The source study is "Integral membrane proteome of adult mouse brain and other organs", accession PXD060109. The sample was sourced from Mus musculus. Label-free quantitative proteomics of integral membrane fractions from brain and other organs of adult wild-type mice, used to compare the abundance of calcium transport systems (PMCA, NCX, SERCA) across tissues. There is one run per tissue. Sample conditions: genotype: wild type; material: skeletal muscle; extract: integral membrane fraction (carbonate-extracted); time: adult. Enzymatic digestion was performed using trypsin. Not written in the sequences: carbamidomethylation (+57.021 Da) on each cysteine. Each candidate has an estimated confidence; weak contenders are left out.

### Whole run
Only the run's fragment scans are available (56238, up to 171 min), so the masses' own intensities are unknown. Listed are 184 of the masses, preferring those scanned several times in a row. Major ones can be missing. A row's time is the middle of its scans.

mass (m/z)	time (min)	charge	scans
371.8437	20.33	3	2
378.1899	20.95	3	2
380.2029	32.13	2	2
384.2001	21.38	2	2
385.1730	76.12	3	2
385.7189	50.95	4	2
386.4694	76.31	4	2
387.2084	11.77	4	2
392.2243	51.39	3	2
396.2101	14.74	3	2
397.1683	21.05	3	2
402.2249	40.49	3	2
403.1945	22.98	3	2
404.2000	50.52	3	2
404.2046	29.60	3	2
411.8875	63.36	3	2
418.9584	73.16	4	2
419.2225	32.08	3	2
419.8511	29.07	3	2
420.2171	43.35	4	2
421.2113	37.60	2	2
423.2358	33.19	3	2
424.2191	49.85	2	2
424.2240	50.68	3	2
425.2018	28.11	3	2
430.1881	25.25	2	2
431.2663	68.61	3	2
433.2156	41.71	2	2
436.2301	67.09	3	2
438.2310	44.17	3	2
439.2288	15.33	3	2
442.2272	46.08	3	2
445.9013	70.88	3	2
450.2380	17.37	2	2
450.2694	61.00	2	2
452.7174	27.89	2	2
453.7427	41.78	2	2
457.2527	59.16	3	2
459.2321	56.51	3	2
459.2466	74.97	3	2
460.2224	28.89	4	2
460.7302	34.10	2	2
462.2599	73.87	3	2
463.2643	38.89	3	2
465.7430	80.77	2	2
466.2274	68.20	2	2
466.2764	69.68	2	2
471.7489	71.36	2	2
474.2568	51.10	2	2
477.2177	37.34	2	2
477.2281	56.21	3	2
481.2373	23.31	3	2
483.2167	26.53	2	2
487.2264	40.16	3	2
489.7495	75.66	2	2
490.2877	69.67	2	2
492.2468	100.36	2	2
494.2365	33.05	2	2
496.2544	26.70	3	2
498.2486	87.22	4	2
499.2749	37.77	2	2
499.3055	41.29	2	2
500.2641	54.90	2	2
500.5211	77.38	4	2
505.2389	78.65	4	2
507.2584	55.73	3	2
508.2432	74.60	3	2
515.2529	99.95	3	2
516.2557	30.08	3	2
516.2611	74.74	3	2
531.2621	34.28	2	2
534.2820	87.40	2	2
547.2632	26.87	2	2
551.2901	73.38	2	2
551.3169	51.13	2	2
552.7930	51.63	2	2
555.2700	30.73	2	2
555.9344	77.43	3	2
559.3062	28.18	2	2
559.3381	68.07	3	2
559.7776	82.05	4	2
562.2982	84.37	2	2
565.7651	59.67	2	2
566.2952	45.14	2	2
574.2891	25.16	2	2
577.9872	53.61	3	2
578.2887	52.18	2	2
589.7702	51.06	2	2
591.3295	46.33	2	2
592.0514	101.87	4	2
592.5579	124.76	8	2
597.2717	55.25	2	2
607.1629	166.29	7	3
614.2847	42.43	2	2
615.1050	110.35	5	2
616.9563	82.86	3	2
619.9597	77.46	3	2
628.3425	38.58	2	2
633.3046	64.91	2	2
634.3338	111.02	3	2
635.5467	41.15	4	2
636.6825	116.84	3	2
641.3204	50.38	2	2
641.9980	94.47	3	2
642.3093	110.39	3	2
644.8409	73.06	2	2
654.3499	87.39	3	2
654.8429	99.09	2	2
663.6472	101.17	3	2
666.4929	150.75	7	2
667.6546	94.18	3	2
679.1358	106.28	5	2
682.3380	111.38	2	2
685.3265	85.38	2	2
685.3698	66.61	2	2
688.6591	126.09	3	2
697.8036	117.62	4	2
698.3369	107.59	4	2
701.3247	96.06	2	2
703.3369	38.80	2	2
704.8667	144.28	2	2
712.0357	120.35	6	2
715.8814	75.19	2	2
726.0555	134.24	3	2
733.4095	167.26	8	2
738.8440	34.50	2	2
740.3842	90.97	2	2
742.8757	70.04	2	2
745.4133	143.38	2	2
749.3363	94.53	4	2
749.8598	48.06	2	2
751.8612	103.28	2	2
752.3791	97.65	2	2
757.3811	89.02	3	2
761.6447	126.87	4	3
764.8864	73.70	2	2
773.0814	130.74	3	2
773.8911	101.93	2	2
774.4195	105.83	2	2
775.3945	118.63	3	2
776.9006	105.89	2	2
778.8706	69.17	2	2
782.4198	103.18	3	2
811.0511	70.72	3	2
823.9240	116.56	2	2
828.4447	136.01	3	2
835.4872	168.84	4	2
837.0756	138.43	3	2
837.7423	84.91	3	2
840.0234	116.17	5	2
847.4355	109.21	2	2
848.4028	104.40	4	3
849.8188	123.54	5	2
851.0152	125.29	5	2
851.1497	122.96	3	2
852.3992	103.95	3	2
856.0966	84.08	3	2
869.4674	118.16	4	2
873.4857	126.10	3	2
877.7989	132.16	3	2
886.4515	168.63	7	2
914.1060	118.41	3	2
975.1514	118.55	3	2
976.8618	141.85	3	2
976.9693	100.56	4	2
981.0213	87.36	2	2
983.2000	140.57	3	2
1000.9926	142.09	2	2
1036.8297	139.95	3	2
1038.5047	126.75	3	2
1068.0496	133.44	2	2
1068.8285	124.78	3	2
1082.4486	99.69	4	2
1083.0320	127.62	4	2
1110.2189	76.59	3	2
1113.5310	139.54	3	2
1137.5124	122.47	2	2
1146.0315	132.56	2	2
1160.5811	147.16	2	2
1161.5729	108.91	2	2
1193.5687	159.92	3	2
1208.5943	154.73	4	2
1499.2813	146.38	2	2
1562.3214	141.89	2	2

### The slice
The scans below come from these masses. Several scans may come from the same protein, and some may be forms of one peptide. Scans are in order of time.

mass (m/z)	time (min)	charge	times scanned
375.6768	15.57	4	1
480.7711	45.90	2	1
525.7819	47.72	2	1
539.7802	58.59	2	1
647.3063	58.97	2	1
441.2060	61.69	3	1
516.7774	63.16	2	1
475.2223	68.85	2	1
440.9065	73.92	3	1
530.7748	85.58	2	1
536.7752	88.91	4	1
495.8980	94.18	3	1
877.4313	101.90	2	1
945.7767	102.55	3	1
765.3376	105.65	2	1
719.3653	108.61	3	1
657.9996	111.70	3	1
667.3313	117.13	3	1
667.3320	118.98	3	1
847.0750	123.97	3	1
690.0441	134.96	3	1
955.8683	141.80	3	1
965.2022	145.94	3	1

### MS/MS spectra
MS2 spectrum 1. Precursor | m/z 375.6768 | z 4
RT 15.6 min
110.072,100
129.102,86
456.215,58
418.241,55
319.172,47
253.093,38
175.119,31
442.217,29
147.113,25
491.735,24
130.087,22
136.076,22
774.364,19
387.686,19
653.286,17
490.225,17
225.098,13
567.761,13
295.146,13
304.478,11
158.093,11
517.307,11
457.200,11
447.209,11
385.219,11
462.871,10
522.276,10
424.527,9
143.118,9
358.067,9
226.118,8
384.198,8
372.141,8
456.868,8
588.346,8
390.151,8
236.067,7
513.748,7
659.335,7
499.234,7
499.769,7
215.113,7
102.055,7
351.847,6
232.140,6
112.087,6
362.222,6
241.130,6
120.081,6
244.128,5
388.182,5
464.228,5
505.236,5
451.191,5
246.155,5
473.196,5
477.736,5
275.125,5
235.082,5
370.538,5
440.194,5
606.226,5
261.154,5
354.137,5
First choice: IDHHTDKYDNNK 0.99
Peak assignments: 110.072 immonium H; 129.102 y1-H2O; 130.087 y1-NH3; 136.076 immonium Y; 147.113 y1; 244.128 y2-NH3; 261.154 y2; 354.137 int(HTD); 390.151 int(DHH); 424.527 y10+++; 440.194 y7-NH3++; 462.871 y11+++; 473.196 y4-NH3; 490.225 y4; 499.234 y8++; 567.761 y9++; 653.286 y5
Probable co-eluting peptide: RVEHHDHAVVSGR (4+), giving 175.119 y1; 232.140 y2; 319.172 y3; 385.219 b3; 418.241 y4; 517.307 y5; 522.276 b4; 588.346 y6; 659.335 b5; 774.364 b6

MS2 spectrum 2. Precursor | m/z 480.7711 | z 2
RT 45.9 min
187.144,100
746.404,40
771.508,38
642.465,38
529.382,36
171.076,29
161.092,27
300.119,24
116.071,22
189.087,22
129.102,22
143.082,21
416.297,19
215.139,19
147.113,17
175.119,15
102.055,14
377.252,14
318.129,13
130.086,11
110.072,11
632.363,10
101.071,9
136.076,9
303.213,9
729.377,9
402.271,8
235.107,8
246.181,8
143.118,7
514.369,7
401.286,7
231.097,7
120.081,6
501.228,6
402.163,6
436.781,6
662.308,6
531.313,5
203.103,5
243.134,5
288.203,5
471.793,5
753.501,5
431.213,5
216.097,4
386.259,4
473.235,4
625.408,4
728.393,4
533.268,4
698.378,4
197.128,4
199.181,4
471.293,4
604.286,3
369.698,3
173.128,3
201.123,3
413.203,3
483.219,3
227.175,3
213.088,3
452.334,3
First choice: TLNTEGVVK 0.99
Peak assignments: 102.055 immonium E; 129.102 y1-H2O; 130.086 y1-NH3; 147.113 y1; 187.144 a2; 197.128 b2-H2O; 215.139 b2; 246.181 y2; 402.163 int(NTEG); 402.271 y4; 413.203 b4-NH3; 531.313 y5; 632.363 y6; 728.393 y7-H2O; 729.377 y7-NH3; 746.404 y7

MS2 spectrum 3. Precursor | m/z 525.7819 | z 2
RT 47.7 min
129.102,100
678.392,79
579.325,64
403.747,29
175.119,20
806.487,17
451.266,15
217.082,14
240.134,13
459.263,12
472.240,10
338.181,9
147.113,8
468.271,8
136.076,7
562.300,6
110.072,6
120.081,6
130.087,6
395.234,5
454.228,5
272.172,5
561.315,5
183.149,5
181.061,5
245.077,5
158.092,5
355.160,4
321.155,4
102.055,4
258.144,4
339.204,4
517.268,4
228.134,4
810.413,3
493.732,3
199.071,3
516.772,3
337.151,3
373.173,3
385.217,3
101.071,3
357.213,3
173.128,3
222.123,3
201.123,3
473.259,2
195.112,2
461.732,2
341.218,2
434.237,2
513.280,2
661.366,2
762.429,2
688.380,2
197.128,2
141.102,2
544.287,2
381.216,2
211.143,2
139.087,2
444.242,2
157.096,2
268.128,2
First choice: DEKVQLYR 0.99
Peak assignments: 101.071 immonium Q; 102.055 immonium E; 136.076 immonium Y; 158.092 y1-NH3; 175.119 y1; 217.082 a2; 228.134 int(VQ); 240.134 int(EK-H2O); 245.077 b2; 258.144 int(EK); 321.155 y2-NH3; 338.181 y2; 339.204 int(EKV-H2O); 341.218 int(VQL); 355.160 b3-H2O; 357.213 int(EKV); 373.173 b3; 395.234 y6-NH3++; 403.747 y6++; 434.237 y3-NH3; 444.242 a4; 451.266 y3; 454.228 b4-H2O; 459.263 y7-H2O++; 468.271 y7++; 472.240 b4; 516.772 prec-H2O++; 517.268 prec-NH3++; 561.315 y4-H2O; 562.300 y4-NH3; 579.325 y4; 661.366 y5-NH3; 678.392 y5; 806.487 y6

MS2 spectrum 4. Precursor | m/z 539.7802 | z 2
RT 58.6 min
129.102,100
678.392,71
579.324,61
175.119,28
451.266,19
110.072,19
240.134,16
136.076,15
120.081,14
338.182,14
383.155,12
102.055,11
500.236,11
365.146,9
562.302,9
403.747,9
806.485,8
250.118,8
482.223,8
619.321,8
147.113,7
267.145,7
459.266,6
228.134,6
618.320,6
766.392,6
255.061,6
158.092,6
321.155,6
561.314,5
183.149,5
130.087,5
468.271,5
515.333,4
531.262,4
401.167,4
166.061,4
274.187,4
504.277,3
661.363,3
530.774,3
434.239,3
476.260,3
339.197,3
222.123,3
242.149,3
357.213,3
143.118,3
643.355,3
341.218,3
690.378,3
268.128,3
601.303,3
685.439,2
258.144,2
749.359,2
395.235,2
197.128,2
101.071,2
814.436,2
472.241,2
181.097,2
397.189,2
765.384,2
Against scan 3, this peptide measures about 28.00 Da heavier. Shared peaks include that scan's y1, y2, y3, y4, y5, y6, y6++ and y7++. Shifted by that mass: that scan's b3 to 401.167, b4 to 500.236.
First choice: (fo)-DEKVQLYR 0.90
Peak assignments: 101.071 immonium Q; 102.055 immonium E; 136.076 immonium Y; 158.092 y1-NH3; 175.119 y1; 228.134 int(VQ); 240.134 int(EK-H2O); 242.149 int(QL); 255.061 b2-H2O; 258.144 int(EK); 321.155 y2-NH3; 338.182 y2; 341.218 int(VQL); 357.213 int(EKV); 383.155 b3-H2O; 395.235 y6-NH3++; 401.167 b3; 403.747 y6++; 434.239 y3-NH3; 451.266 y3; 459.266 y7-H2O++; 468.271 y7++; 472.241 a4; 482.223 b4-H2O; 500.236 b4; 504.277 int(VQLY); 530.774 prec-H2O++; 531.262 prec-NH3++; 561.314 y4-H2O; 562.302 y4-NH3; 579.324 y4; 661.363 y5-NH3; 678.392 y5; 806.485 y6

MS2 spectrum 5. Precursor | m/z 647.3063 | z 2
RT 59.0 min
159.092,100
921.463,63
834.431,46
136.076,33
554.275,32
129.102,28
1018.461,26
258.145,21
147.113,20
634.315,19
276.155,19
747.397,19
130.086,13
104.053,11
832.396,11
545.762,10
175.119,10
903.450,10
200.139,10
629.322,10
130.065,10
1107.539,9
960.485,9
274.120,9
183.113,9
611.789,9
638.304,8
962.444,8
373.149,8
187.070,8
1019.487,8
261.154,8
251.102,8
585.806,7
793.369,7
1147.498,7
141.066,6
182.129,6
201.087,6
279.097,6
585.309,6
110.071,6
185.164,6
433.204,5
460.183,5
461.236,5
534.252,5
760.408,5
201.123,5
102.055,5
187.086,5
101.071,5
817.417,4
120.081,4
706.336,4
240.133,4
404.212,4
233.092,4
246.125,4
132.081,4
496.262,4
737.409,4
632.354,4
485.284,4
First choice: ADWSSLSRDEK 0.99
Peak assignments: 102.055 immonium E; 129.102 y1-H2O; 130.086 y1-NH3; 147.113 y1; 159.092 immonium W; 183.113 int(SL-H2O); 187.070 b2; 201.123 int(SL); 246.125 int(WS-CO); 258.145 y2-H2O; 274.120 int(WS); 276.155 y2; 373.149 b3; 460.183 b4; 461.236 y8++; 545.762 y9-NH3++; 554.275 y9++; 611.789 y10++; 634.315 y5; 638.304 prec-H2O++; 747.397 y6; 834.431 y7; 921.463 y8; 1018.461 b9; 1107.539 y9; 1147.498 b10

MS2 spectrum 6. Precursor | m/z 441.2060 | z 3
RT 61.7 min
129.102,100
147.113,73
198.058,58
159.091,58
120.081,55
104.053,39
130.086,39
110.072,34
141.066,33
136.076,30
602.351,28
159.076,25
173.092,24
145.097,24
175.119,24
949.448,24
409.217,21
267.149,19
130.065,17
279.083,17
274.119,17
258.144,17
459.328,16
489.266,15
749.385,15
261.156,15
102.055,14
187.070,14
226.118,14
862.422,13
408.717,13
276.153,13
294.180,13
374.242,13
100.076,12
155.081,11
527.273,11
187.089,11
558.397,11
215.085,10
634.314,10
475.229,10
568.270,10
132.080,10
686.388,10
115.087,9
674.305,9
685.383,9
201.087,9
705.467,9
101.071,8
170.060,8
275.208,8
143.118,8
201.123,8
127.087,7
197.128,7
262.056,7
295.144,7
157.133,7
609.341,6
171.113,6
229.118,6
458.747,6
Against scan 5, the neutral mass is about 28.00 Da heavier. The peaks in common include that scan's b2, y1, y2 and y5. Shifted by that mass, divided by the ion's charge: that scan's y7 to 862.422, y8 to 949.448, y8++ to 475.229, y9++ to 568.270.
First choice: ADWSS(fo)LSRDEK 0.80 / ADWSSLS(fo)RDEK 0.05 / other 0.15
Peak assignments, taking the likeliest candidate: 102.055 immonium E; 129.102 y1-H2O; 130.086 y1-NH3; 147.113 y1; 159.076 a2; 159.091 immonium W; 187.070 b2; 187.089 y3-H2O++; 258.144 y2-H2O; 276.153 y2; 475.229 y8++; 568.270 y9++; 634.314 y5; 862.422 y7; 949.448 y8

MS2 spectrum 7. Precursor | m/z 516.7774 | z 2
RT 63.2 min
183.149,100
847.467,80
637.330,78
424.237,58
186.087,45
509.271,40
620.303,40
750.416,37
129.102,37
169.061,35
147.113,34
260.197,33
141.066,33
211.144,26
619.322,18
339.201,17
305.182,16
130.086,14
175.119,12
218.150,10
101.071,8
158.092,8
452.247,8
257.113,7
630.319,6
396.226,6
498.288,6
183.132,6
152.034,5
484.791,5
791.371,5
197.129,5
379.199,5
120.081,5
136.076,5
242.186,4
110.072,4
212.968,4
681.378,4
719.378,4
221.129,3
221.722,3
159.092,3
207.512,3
First choice: ANPIQGFSAK 0.99
Peak assignments: 101.071 immonium Q; 120.081 immonium F; 129.102 y1-H2O; 130.086 y1-NH3; 147.113 y1; 158.092 a2; 169.061 b2-NH3; 183.149 int(PI-CO); 186.087 b2; 211.144 int(PI); 218.150 y2; 305.182 y3; 339.201 int(PIQ); 379.199 b4-NH3; 396.226 b4; 424.237 y8++; 452.247 y4; 509.271 y5; 619.322 y6-H2O; 620.303 y6-NH3; 637.330 y6; 750.416 y7; 847.467 y8

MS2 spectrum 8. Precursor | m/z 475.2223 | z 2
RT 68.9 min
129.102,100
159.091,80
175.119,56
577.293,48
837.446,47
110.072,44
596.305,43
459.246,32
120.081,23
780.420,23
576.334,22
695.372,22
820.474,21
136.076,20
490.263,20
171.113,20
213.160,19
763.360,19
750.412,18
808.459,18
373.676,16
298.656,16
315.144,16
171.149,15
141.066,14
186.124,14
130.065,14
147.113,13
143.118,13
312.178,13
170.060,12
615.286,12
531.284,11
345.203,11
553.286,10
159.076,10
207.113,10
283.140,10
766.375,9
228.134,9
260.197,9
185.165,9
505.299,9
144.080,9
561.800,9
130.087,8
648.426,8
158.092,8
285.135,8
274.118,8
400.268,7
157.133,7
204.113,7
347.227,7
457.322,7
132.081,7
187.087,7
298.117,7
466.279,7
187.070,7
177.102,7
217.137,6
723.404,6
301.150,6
First choice: ADWSS(fo)LSR 0.45 / ADWSSLS(fo)R 0.45 / other 0.10
Peak assignments, taking the likeliest candidate: 158.092 y1-NH3; 159.076 a2; 159.091 immonium W; 175.119 y1; 187.070 b2; 373.676 y6-NH3++; 490.263 y4; 577.293 y5; 763.360 y6

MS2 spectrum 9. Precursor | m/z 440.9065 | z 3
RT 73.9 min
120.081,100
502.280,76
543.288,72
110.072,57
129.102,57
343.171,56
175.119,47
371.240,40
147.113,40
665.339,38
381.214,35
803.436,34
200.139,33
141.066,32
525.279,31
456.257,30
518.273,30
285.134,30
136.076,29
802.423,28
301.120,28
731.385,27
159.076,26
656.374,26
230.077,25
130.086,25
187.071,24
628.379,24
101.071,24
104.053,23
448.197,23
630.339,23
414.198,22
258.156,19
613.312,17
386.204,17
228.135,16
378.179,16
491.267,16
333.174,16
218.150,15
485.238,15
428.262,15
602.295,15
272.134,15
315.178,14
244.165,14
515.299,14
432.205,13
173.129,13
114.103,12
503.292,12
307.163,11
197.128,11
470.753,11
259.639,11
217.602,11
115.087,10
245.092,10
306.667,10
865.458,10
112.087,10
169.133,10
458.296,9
First choice: ARSLLDYMVPR 0.80 / other 0.20
Peak assignments: 104.053 immonium M; 112.087 immonium R-NH3; 136.076 immonium Y; 175.119 y1; 315.178 b3; 333.174 y5++; 371.240 y3; 428.262 b4; 502.280 y4; 525.279 b9++; 628.379 a6; 656.374 b6; 665.339 y5

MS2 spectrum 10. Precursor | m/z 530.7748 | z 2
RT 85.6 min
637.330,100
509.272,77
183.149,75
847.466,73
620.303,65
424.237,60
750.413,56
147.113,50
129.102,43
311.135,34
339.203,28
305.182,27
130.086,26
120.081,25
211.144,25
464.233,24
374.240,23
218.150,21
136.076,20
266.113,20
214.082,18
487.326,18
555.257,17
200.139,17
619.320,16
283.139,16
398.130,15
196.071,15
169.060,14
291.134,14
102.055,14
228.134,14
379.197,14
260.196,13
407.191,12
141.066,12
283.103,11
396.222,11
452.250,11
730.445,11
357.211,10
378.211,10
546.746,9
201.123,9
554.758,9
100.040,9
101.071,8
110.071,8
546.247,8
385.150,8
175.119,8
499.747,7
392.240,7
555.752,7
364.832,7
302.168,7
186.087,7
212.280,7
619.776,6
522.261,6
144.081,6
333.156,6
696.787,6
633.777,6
Relative to scan 7, this peptide measures about 27.99 Da heavier. Recurring here: that scan's y2, y3, y4, y5, y6, y7, y8 and y8++. Shifted by that mass: scan 7's b2 to 214.082.
First choice: (fo)-ANPIQGFSAK 0.90
Peak assignments: 100.040 b1; 101.071 immonium Q; 120.081 immonium F; 129.102 y1-H2O; 130.086 y1-NH3; 147.113 y1; 183.149 int(PI-CO); 186.087 a2; 196.071 b2-H2O; 200.139 y2-H2O; 201.123 y2-NH3; 211.144 int(PI); 214.082 b2; 218.150 y2; 283.139 a3; 305.182 y3; 311.135 b3; 333.156 int(QGF); 339.203 int(PIQ); 396.222 int(PIQG); 407.191 b4-NH3; 424.237 y8++; 452.250 y4; 509.272 y5; 522.261 prec-NH3++; 619.320 y6-H2O; 620.303 y6-NH3; 637.330 y6; 750.413 y7; 847.466 y8

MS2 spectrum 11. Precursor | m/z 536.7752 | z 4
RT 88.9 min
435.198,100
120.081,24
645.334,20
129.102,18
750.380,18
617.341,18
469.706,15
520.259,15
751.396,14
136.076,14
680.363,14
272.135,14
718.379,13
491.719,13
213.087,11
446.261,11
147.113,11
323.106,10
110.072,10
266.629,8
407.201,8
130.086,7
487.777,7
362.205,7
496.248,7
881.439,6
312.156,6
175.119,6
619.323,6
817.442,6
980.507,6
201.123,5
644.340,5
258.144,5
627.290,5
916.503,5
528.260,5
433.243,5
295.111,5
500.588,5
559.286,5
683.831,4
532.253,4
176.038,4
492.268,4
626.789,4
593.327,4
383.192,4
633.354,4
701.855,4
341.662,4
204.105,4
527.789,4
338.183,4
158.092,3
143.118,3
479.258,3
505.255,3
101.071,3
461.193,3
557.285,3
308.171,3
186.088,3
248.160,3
First choice: RDYPLPDVAHVTM(ox)LSASQK 0.99
Peak assignments: 101.071 immonium Q; 110.072 immonium H; 129.102 y1-H2O; 130.086 y1-NH3; 136.076 immonium Y; 147.113 y1; 201.123 int(VT); 213.087 int(PD); 258.144 y2-NH3; 266.629 b4++; 272.135 b2; 308.171 int(VAH); 312.156 int(PDV); 338.183 int(HVT); 362.205 y3; 383.192 int(PDVA); 407.201 a3; 433.243 y4; 435.198 b3; 500.588 y14+++; 505.255 b9-H2O++; 532.253 b4; 559.286 y10++; 593.327 int(PLPDVA); 617.341 a5; 619.323 int(PDVAHV); 633.354 y6; 644.340 y12++; 645.334 b5; 701.855 y13++; 718.379 y14-CH4SO++; 750.380 y14++; 817.442 y8-CH4SO; 881.439 y8; 916.503 y9-CH4SO; 980.507 y9

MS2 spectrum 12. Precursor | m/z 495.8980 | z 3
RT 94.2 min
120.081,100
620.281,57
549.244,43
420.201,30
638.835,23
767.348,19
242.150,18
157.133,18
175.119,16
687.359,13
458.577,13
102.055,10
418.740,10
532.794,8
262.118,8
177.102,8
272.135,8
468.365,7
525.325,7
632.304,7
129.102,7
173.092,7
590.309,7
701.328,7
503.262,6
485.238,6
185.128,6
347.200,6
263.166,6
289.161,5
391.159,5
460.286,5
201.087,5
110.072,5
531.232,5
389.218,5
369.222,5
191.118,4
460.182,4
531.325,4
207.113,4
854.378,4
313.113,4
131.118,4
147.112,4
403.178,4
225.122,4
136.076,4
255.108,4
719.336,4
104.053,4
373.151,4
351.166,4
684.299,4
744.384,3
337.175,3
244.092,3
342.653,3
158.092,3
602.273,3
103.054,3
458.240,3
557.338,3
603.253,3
First choice: IQFNESFAEMNR 0.99
Peak assignments: 102.055 immonium E; 104.053 immonium M; 120.081 immonium F; 158.092 y1-NH3; 173.092 int(AE-CO); 175.119 y1; 201.087 int(AE); 225.122 b2-NH3; 242.150 b2; 244.092 int(NE); 262.118 int(FN); 272.135 y2-NH3; 289.161 y2; 373.151 int(FNE-H2O); 389.218 b3; 391.159 int(FNE); 403.178 y3-NH3; 420.201 y3; 503.262 b4; 531.232 y4-H2O; 549.244 y4; 602.273 y5-H2O; 603.253 y5-NH3; 620.281 y5; 632.304 b5; 701.328 b6-H2O; 719.336 b6; 767.348 y6; 854.378 y7

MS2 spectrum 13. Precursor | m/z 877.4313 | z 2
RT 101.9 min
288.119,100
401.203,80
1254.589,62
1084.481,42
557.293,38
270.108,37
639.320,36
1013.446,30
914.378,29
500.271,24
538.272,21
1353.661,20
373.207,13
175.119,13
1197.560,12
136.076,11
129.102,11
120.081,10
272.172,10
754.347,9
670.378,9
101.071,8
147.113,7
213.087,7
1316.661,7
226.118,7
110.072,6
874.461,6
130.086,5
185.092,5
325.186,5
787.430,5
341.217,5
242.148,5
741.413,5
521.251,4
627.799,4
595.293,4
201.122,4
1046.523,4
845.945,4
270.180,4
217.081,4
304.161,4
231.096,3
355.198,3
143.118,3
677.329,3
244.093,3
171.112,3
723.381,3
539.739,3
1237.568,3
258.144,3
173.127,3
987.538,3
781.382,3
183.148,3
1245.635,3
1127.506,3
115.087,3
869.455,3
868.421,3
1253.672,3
First choice: (fo)-TTGLVGLAVCDTPHER 0.90
Peak assignments: 110.072 immonium H; 143.118 int(GL-CO); 171.112 int(GL); 175.119 y1; 213.087 b2-H2O; 217.081 int(DT); 231.096 b2; 242.148 int(GLA); 270.108 b3-H2O; 270.180 int(GLV); 288.119 b3; 304.161 y2; 341.217 int(VGLA); 373.207 a4; 401.203 b4; 500.271 b5; 521.251 y4-NH3; 538.272 y4; 557.293 b6; 627.799 y11++; 639.320 y5; 670.378 b7; 677.329 y12++; 741.413 b8; 754.347 y6; 868.421 prec-H2O++; 914.378 y7; 1013.446 y8; 1084.481 y9; 1197.560 y10; 1237.568 y11-NH3; 1254.589 y11; 1353.661 y12

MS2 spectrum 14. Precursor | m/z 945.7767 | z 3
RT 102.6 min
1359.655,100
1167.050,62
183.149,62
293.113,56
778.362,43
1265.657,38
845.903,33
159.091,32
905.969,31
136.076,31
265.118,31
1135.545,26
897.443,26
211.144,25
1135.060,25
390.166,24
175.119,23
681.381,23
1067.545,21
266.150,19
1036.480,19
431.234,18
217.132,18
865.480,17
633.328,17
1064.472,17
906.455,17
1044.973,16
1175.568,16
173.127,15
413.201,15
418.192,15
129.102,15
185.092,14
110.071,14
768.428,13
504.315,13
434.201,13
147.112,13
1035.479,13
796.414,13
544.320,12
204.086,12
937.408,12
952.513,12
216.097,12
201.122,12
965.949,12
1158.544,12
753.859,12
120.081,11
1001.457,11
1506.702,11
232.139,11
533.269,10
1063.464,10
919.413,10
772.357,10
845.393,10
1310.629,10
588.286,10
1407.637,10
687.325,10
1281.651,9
First choice: YEPIPFSASM(ox)NESTPTGITDHIAQGR 0.99
Peak assignments: 110.071 immonium H; 120.081 immonium F; 136.076 immonium Y; 175.119 y1; 232.139 y2; 265.118 a2; 293.113 b2; 390.166 b3; 431.234 y4; 544.320 y5; 633.328 y12++; 681.381 y6; 796.414 y7; 897.443 y8; 965.949 y18++; 1001.457 y19++; 1036.480 y20-NH3++; 1044.973 y20++; 1067.545 y10; 1158.544 y22-NH3++; 1167.050 y22++; 1265.657 y12

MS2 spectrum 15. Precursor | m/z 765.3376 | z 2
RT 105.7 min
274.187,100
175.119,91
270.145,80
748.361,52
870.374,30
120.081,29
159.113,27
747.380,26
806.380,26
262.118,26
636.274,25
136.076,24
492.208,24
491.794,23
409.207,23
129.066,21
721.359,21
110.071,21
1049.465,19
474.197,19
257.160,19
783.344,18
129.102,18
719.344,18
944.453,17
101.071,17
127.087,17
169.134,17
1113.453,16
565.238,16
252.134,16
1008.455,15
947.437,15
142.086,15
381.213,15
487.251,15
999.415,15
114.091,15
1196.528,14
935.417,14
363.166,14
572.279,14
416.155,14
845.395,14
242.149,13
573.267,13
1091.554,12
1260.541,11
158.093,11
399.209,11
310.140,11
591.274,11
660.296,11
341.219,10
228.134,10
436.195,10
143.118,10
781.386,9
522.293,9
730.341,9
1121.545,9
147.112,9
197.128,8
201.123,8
First choice: (fo)-IQFNESFAEM(ox)NR 0.85 / other 0.15
Peak assignments: 101.071 immonium Q; 114.091 a1; 120.081 immonium F; 142.086 b1; 158.093 y1-NH3; 175.119 y1; 242.149 a2; 252.134 b2-H2O; 270.145 b2; 436.195 y3; 565.238 y4; 572.279 y5-CH4SO; 636.274 y5; 660.296 b5; 719.344 y6-CH4SO; 783.344 y6; 806.380 y7-CH4SO; 870.374 y7; 935.417 y8-CH4SO; 999.415 y8; 1049.465 y9-CH4SO; 1113.453 y9; 1196.528 y10-CH4SO; 1260.541 y10

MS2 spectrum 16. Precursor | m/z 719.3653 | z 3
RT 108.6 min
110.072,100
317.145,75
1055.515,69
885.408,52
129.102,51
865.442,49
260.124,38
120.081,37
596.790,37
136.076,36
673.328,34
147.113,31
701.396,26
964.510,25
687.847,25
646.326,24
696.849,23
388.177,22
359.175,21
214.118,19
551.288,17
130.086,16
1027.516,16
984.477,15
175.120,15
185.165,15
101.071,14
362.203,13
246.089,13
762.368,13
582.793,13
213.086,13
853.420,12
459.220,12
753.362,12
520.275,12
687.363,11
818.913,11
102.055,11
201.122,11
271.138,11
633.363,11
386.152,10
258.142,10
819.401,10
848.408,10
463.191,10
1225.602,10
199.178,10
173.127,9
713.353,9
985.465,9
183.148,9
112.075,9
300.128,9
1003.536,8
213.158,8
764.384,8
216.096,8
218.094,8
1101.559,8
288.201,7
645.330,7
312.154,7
Against scan 11, the neutral mass is about 12.00 Da heavier. The peaks in common include scan 11's y1, y3 and y6.
First choice: (fo)-RDYPLPDVAHVTMLSASQK 0.65 / other 0.35
Peak assignments: 101.071 immonium Q; 110.072 immonium H; 129.102 y1-H2O; 130.086 y1-NH3; 136.076 immonium Y; 147.113 y1; 173.127 int(VT-CO); 201.122 int(VT); 213.086 int(PD); 216.096 int(SQ); 258.142 y2-NH3; 300.128 b2; 312.154 int(PDV); 362.203 y3; 463.191 b3; 520.275 y5; 551.288 y10++; 596.790 b10++; 633.363 y6; 645.330 a5; 646.326 b11++; 673.328 b5; 687.847 b12-H2O++; 696.849 b12++; 713.353 prec-H2O+++; 753.362 b6-NH3; 762.368 b13++; 818.913 b14++; 848.408 y8-NH3; 853.420 b15-H2O++; 865.442 y8; 885.408 b7; 964.510 y9; 984.477 b8; 1027.516 a9; 1055.515 b9; 1101.559 y10

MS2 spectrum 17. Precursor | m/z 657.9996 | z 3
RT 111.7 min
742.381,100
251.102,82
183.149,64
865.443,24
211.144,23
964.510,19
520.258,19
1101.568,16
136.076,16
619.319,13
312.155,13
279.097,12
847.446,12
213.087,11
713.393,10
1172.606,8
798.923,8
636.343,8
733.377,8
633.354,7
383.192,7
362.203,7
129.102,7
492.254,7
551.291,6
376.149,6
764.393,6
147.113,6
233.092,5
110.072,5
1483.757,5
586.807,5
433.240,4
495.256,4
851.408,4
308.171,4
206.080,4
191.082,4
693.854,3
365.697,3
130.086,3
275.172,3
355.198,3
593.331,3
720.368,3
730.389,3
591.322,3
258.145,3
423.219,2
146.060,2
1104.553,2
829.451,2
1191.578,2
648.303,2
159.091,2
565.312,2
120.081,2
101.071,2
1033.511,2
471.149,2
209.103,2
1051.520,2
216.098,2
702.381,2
Against scan 11, the neutral mass is about 172.09 Da lighter. Shared peaks include scan 11's y1, y3, y4 and y6.
First choice: DYPLPDVAHVTMLSASQK 0.99
Peak assignments: 101.071 immonium Q; 110.072 immonium H; 129.102 y1-H2O; 130.086 y1-NH3; 136.076 immonium Y; 147.113 y1; 183.149 int(PL-CO); 209.103 int(AH); 211.144 int(PL); 213.087 int(PD); 216.098 int(SQ); 251.102 a2; 258.145 y2-NH3; 275.172 y2; 279.097 b2; 308.171 int(VAH); 312.155 int(PDV); 362.203 y3; 376.149 b3; 383.192 int(PDVA); 433.240 y4; 551.291 y10++; 586.807 y11++; 593.331 int(PLPDVA); 619.319 int(PDVAHV); 633.354 y6; 636.343 y12++; 693.854 y13++; 733.377 y14-H2O++; 742.381 y14++; 764.393 y7; 798.923 y15++; 847.446 y16++; 865.443 y8; 964.510 y9; 1101.568 y10; 1172.606 y11; 1483.757 y14

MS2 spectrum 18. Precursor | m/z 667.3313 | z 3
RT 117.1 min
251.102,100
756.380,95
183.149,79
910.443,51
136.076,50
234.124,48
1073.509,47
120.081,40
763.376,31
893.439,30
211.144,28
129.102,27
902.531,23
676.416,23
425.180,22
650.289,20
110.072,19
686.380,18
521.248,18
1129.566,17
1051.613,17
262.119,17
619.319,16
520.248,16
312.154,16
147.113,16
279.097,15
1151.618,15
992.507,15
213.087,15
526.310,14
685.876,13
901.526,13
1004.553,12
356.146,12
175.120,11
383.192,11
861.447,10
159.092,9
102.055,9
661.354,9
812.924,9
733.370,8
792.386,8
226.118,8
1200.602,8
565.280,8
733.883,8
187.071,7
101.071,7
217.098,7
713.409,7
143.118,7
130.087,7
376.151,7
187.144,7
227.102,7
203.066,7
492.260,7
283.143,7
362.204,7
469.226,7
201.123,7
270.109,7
Against scan 17, this peptide measures about 28.00 Da heavier. Recurring here: scan 17's b2, b3, y1 and y3. Moved by the same mass: that scan's y6 to 661.354, y7 to 792.386, y8 to 893.439, y9 to 992.507, y10 to 1129.566.
First choice: DYPLPDVAHVTMLS(fo)ASQK 0.80 / other 0.20
Peak assignments: 101.071 immonium Q; 110.072 immonium H; 129.102 y1-H2O; 130.087 y1-NH3; 136.076 immonium Y; 147.113 y1; 251.102 a2; 279.097 b2; 312.154 int(PDV); 362.204 y3; 376.151 b3; 383.192 int(PDVA); 469.226 int(HVTM); 520.248 int(PDVAH); 619.319 int(PDVAHV); 661.354 y6; 756.380 y14++; 792.386 y7; 812.924 y15++; 861.447 y16++; 893.439 y8; 992.507 y9; 1129.566 y10; 1200.602 y11

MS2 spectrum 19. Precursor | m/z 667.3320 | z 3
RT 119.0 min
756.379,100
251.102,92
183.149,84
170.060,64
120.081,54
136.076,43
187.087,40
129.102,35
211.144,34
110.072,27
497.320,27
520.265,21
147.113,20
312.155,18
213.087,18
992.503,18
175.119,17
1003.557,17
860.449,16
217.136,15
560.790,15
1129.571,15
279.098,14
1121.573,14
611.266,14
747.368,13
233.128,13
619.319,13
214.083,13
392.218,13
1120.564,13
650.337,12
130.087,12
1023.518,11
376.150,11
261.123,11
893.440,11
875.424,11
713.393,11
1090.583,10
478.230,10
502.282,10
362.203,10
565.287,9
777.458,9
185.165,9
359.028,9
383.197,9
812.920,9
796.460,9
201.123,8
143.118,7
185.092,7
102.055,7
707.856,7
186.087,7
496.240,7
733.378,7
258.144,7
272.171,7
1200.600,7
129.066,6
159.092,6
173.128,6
Against scan 17, this peptide measures about 28.00 Da heavier. The peaks in common include scan 17's b2, b3, y1 and y3. Moved by the same mass, divided by the ion's charge: that scan's y8 to 893.440, y9 to 992.503, y10 to 1129.571, y10++ to 565.287, y11 to 1200.600.
First choice: DYPLPDVAHVT(fo)MLSASQK 0.80 / DYPLPDVAHVTMLS(fo)ASQK 0.05 / other 0.15
Peak assignments, taking the likeliest candidate: 110.072 immonium H; 129.102 y1-H2O; 130.087 y1-NH3; 136.076 immonium Y; 147.113 y1; 251.102 a2; 258.144 y2-NH3; 279.098 b2; 312.155 int(PDV); 362.203 y3; 376.150 b3; 520.265 y5; 565.287 y10++; 619.319 int(PDVAHV); 650.337 y12++; 707.856 y13++; 747.368 y7-NH3; 756.379 y14++; 812.920 y15++; 875.424 y8-H2O; 893.440 y8; 992.503 y9; 1129.571 y10; 1200.600 y11

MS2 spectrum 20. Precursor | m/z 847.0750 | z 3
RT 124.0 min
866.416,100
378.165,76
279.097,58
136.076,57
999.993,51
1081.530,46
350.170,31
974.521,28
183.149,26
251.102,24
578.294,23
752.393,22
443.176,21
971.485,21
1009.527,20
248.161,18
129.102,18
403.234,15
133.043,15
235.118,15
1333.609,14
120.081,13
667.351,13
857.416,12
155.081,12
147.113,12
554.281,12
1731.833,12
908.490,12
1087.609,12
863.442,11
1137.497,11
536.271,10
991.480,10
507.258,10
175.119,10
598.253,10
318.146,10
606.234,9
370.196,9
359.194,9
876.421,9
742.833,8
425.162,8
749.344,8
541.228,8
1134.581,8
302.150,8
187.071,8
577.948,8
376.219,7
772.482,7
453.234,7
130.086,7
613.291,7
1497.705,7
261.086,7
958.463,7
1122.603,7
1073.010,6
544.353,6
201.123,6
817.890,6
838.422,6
First choice: (fo)-SYVYGPIPHTFDRDWVAMQTK 0.75 / S(fo)YVYGPIPHTFDRDWVAMQTK 0.10
Peak assignments, taking the likeliest candidate: 120.081 immonium F; 129.102 y1-H2O; 130.086 y1-NH3; 136.076 immonium Y; 147.113 y1; 155.081 int(GP); 235.118 int(PH); 248.161 y2; 251.102 a2; 261.086 b2-H2O; 279.097 b2; 318.146 int(YGP); 350.170 a3; 359.194 y3-NH3; 376.219 y3; 378.165 b3; 507.258 y4; 541.228 b4; 578.294 y5; 598.253 b5; 817.890 y13++; 857.416 y14-H2O++; 863.442 y7; 866.416 y14++; 971.485 y16++; 991.480 y17-NH3++; 999.993 y17++; 1073.010 y18-NH3++; 1081.530 y18++; 1134.581 y9; 1497.705 y12; 1731.833 y14

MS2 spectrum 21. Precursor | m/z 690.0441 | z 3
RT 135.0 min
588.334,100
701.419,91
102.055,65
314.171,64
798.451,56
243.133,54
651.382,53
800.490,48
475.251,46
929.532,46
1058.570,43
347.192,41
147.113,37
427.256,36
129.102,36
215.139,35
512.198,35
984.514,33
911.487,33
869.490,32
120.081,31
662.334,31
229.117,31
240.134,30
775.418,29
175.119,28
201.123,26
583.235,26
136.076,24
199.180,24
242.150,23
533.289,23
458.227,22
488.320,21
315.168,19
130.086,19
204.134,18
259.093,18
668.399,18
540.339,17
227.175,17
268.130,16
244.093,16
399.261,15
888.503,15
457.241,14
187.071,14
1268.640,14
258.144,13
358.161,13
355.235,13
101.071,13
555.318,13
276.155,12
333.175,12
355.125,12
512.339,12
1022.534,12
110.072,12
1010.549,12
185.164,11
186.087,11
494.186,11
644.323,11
First choice: LEALLQGGEVEEVILQAEK 0.99
Peak assignments: 101.071 immonium Q; 102.055 immonium E; 129.102 y1-H2O; 130.086 y1-NH3; 147.113 y1; 187.071 int(GE); 199.180 int(LL-CO); 201.123 int(EV-CO); 215.139 a2; 227.175 int(LL); 229.117 int(EV); 242.150 int(LQ); 243.133 b2; 244.093 int(GGE); 258.144 y2-H2O; 259.093 int(EE); 276.155 y2; 314.171 b3; 347.192 y3; 355.235 int(LLQ); 358.161 int(EVE); 399.261 a4; 427.256 b4; 457.241 y4-H2O; 458.227 y4-NH3; 475.251 y4; 540.339 b5; 588.334 y5; 668.399 b6; 701.419 y6; 800.490 y7; 911.487 b9; 929.532 y8; 1010.549 b10; 1058.570 y9; 1268.640 b12
Probable co-eluting peptide: GAGAYICGEETALIESIEGK (3+), giving 186.087 b3; 204.134 y2; 333.175 y3; 662.334 y6; 775.418 y7; 888.503 y8

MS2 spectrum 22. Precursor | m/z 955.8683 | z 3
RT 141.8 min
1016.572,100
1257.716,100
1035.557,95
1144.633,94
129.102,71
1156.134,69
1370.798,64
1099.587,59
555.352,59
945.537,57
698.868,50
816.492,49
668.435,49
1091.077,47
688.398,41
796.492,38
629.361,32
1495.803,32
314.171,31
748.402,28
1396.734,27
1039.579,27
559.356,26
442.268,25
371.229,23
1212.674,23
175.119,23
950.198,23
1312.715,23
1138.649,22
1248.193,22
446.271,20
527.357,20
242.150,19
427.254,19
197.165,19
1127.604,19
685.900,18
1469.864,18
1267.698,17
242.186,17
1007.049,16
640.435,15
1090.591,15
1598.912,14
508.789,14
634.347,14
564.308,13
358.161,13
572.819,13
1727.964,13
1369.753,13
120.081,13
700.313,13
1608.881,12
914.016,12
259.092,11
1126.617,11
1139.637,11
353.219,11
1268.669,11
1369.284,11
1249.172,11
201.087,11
First choice: KLEALLQGGEVEEVILQAEKELSLAR 0.99
Peak assignments: 175.119 y1; 201.087 int(EA); 242.150 int(LQ); 242.186 b2; 259.092 int(EE); 314.171 int(LEA); 353.219 b3-H2O; 358.161 int(EVE); 371.229 b3; 427.254 int(LEAL); 442.268 b4; 446.271 y4; 508.789 y9++; 527.357 a5; 555.352 b5; 559.356 y5; 564.308 y10-NH3++; 572.819 y10++; 629.361 y11++; 634.347 b12++; 640.435 a6; 668.435 b6; 685.900 y12++; 688.398 y6; 698.868 b13++; 748.402 b14++; 796.492 b7; 816.492 y7; 914.016 y16++; 945.537 y8; 950.198 prec-NH3+++; 1007.049 y18++; 1016.572 y9; 1035.557 y19++; 1039.579 b10; 1090.591 y20-H2O++; 1091.077 y20-NH3++; 1099.587 y20++; 1126.617 y10-H2O; 1127.604 y10-NH3; 1138.649 b11; 1144.633 y10; 1156.134 y21++; 1212.674 y22++; 1248.193 y23++; 1257.716 y11; 1267.698 b12; 1312.715 y24++; 1370.798 y12; 1396.734 b13; 1469.864 y13; 1495.803 b14; 1598.912 y14; 1608.881 b15; 1727.964 y15

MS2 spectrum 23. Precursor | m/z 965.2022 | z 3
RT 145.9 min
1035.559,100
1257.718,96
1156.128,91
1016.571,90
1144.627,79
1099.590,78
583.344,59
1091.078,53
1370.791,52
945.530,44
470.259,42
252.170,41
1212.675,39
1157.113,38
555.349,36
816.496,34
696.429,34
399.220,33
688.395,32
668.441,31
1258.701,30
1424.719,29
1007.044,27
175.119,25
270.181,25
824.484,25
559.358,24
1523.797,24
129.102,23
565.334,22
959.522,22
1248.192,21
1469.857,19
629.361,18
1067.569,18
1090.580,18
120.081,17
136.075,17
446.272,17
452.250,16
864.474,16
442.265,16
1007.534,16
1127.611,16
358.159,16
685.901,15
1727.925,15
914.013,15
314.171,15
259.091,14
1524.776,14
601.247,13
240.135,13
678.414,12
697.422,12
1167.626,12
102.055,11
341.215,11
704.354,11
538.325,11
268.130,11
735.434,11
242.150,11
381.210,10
Against scan 22, this peptide measures about 28.00 Da heavier. The peaks in common include scan 22's y13, y16++, y18++, y19++, y20++, y21++, y22++ and y23++. Moved by the same mass: that scan's b2 to 270.181, b3 to 399.220, b4 to 470.259, b5 to 583.344, b6 to 696.429.
First choice: (fo)-KLEALLQGGEVEEVILQAEKELSLAR 0.90
Peak assignments: 102.055 immonium E; 129.102 a1; 175.119 y1; 242.150 int(LQ); 252.170 b2-H2O; 259.091 int(EE); 270.181 b2; 314.171 int(LEA); 358.159 int(EVE); 381.210 b3-H2O; 399.220 b3; 442.265 a4; 446.272 y4; 452.250 b4-H2O; 470.259 b4; 555.349 a5; 559.358 y5; 565.334 b5-H2O; 583.344 b5; 629.361 y11++; 678.414 b6-H2O; 685.901 y12++; 688.395 y6; 696.429 b6; 704.354 b13-NH3++; 735.434 y13++; 816.496 y7; 824.484 b7; 864.474 y15++; 914.013 y16++; 945.530 y8; 959.522 prec-NH3+++; 1007.044 y18++; 1016.571 y9; 1035.559 y19++; 1067.569 b10; 1090.580 y20-H2O++; 1091.078 y20-NH3++; 1099.590 y20++; 1127.611 y10-NH3; 1144.627 y10; 1156.128 y21++; 1212.675 y22++; 1248.192 y23++; 1257.718 y11; 1370.791 y12; 1424.719 b13; 1469.857 y13; 1523.797 b14; 1727.925 y15

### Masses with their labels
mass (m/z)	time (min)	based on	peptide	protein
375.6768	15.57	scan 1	IDHHTDKYDNNK	F13a1
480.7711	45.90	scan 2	TLNTEGVVK	F13a1
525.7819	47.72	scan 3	DEKVQLYR	Cox4i1
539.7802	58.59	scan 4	(fo)-DEKVQLYR	Cox4i1
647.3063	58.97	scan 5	ADWSSLSRDEK	Cox4i1
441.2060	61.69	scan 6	ADWSS(fo)LSRDEK (site uncertain)	Cox4i1
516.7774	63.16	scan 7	ANPIQGFSAK	Cox4i1
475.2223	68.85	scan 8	ADWSS(fo)LSR (site uncertain)	Cox4i1
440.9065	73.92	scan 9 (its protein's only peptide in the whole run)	ARSLLDYMVPR (uncertain)	Brachyury 2 (A0A338P791), if the peptide is right (rests on one peptide)
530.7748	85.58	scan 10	(fo)-ANPIQGFSAK	Cox4i1
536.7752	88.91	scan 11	RDYPLPDVAHVTM(ox)LSASQK	Cox4i1
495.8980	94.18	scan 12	IQFNESFAEMNR	Cox4i1
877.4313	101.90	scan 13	(fo)-TTGLVGLAVCDTPHER	Ndufa5
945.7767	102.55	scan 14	YEPIPFSASM(ox)NESTPTGITDHIAQGR	a variant or close relative of Ociad1
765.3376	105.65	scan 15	(fo)-IQFNESFAEM(ox)NR	Cox4i1
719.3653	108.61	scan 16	(fo)-RDYPLPDVAHVTMLSASQK (uncertain)	Cox4i1, if the peptide is right
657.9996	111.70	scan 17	DYPLPDVAHVTMLSASQK	Cox4i1
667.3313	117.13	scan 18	DYPLPDVAHVTMLS(fo)ASQK (uncertain)	Cox4i1, if the peptide is right
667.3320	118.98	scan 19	DYPLPDVAHVT(fo)MLSASQK (site uncertain)	Cox4i1
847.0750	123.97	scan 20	(fo)-SYVYGPIPHTFDRDWVAMQTK (site uncertain)	Cox4i1
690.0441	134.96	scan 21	LEALLQGGEVEEVILQAEK	Ndufa5
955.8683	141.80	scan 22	KLEALLQGGEVEEVILQAEKELSLAR	Ndufa5
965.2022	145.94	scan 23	(fo)-KLEALLQGGEVEEVILQAEKELSLAR	Ndufa5

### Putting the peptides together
- Scans 1 and 2: 2 peptides of Coagulation factor XIII A chain (F13a1, Q8BH61). These scans cover residues 63-74 and 506-514 of its 732 residues.
- Scans 3, 4, 5, 6, 7, 8, 10, 11, 12, 15, 17, 19 and 20: 8 peptides of Cytochrome c oxidase subunit 4 isoform 1, mitochondrial (Cox4i1, P19783). These scans cover residues 42-60, 68-95, 123-143 and 150-159 of its 169 residues. Scans 16 and 18 may belong here too.
- Scans 13, 21, 22 and 23: 3 peptides of NADH dehydrogenase [ubiquinone] 1 alpha subcomplex subunit 5 (Ndufa5, Q9CPP6). These scans cover residues 8-23 and 67-92 of its 116 residues.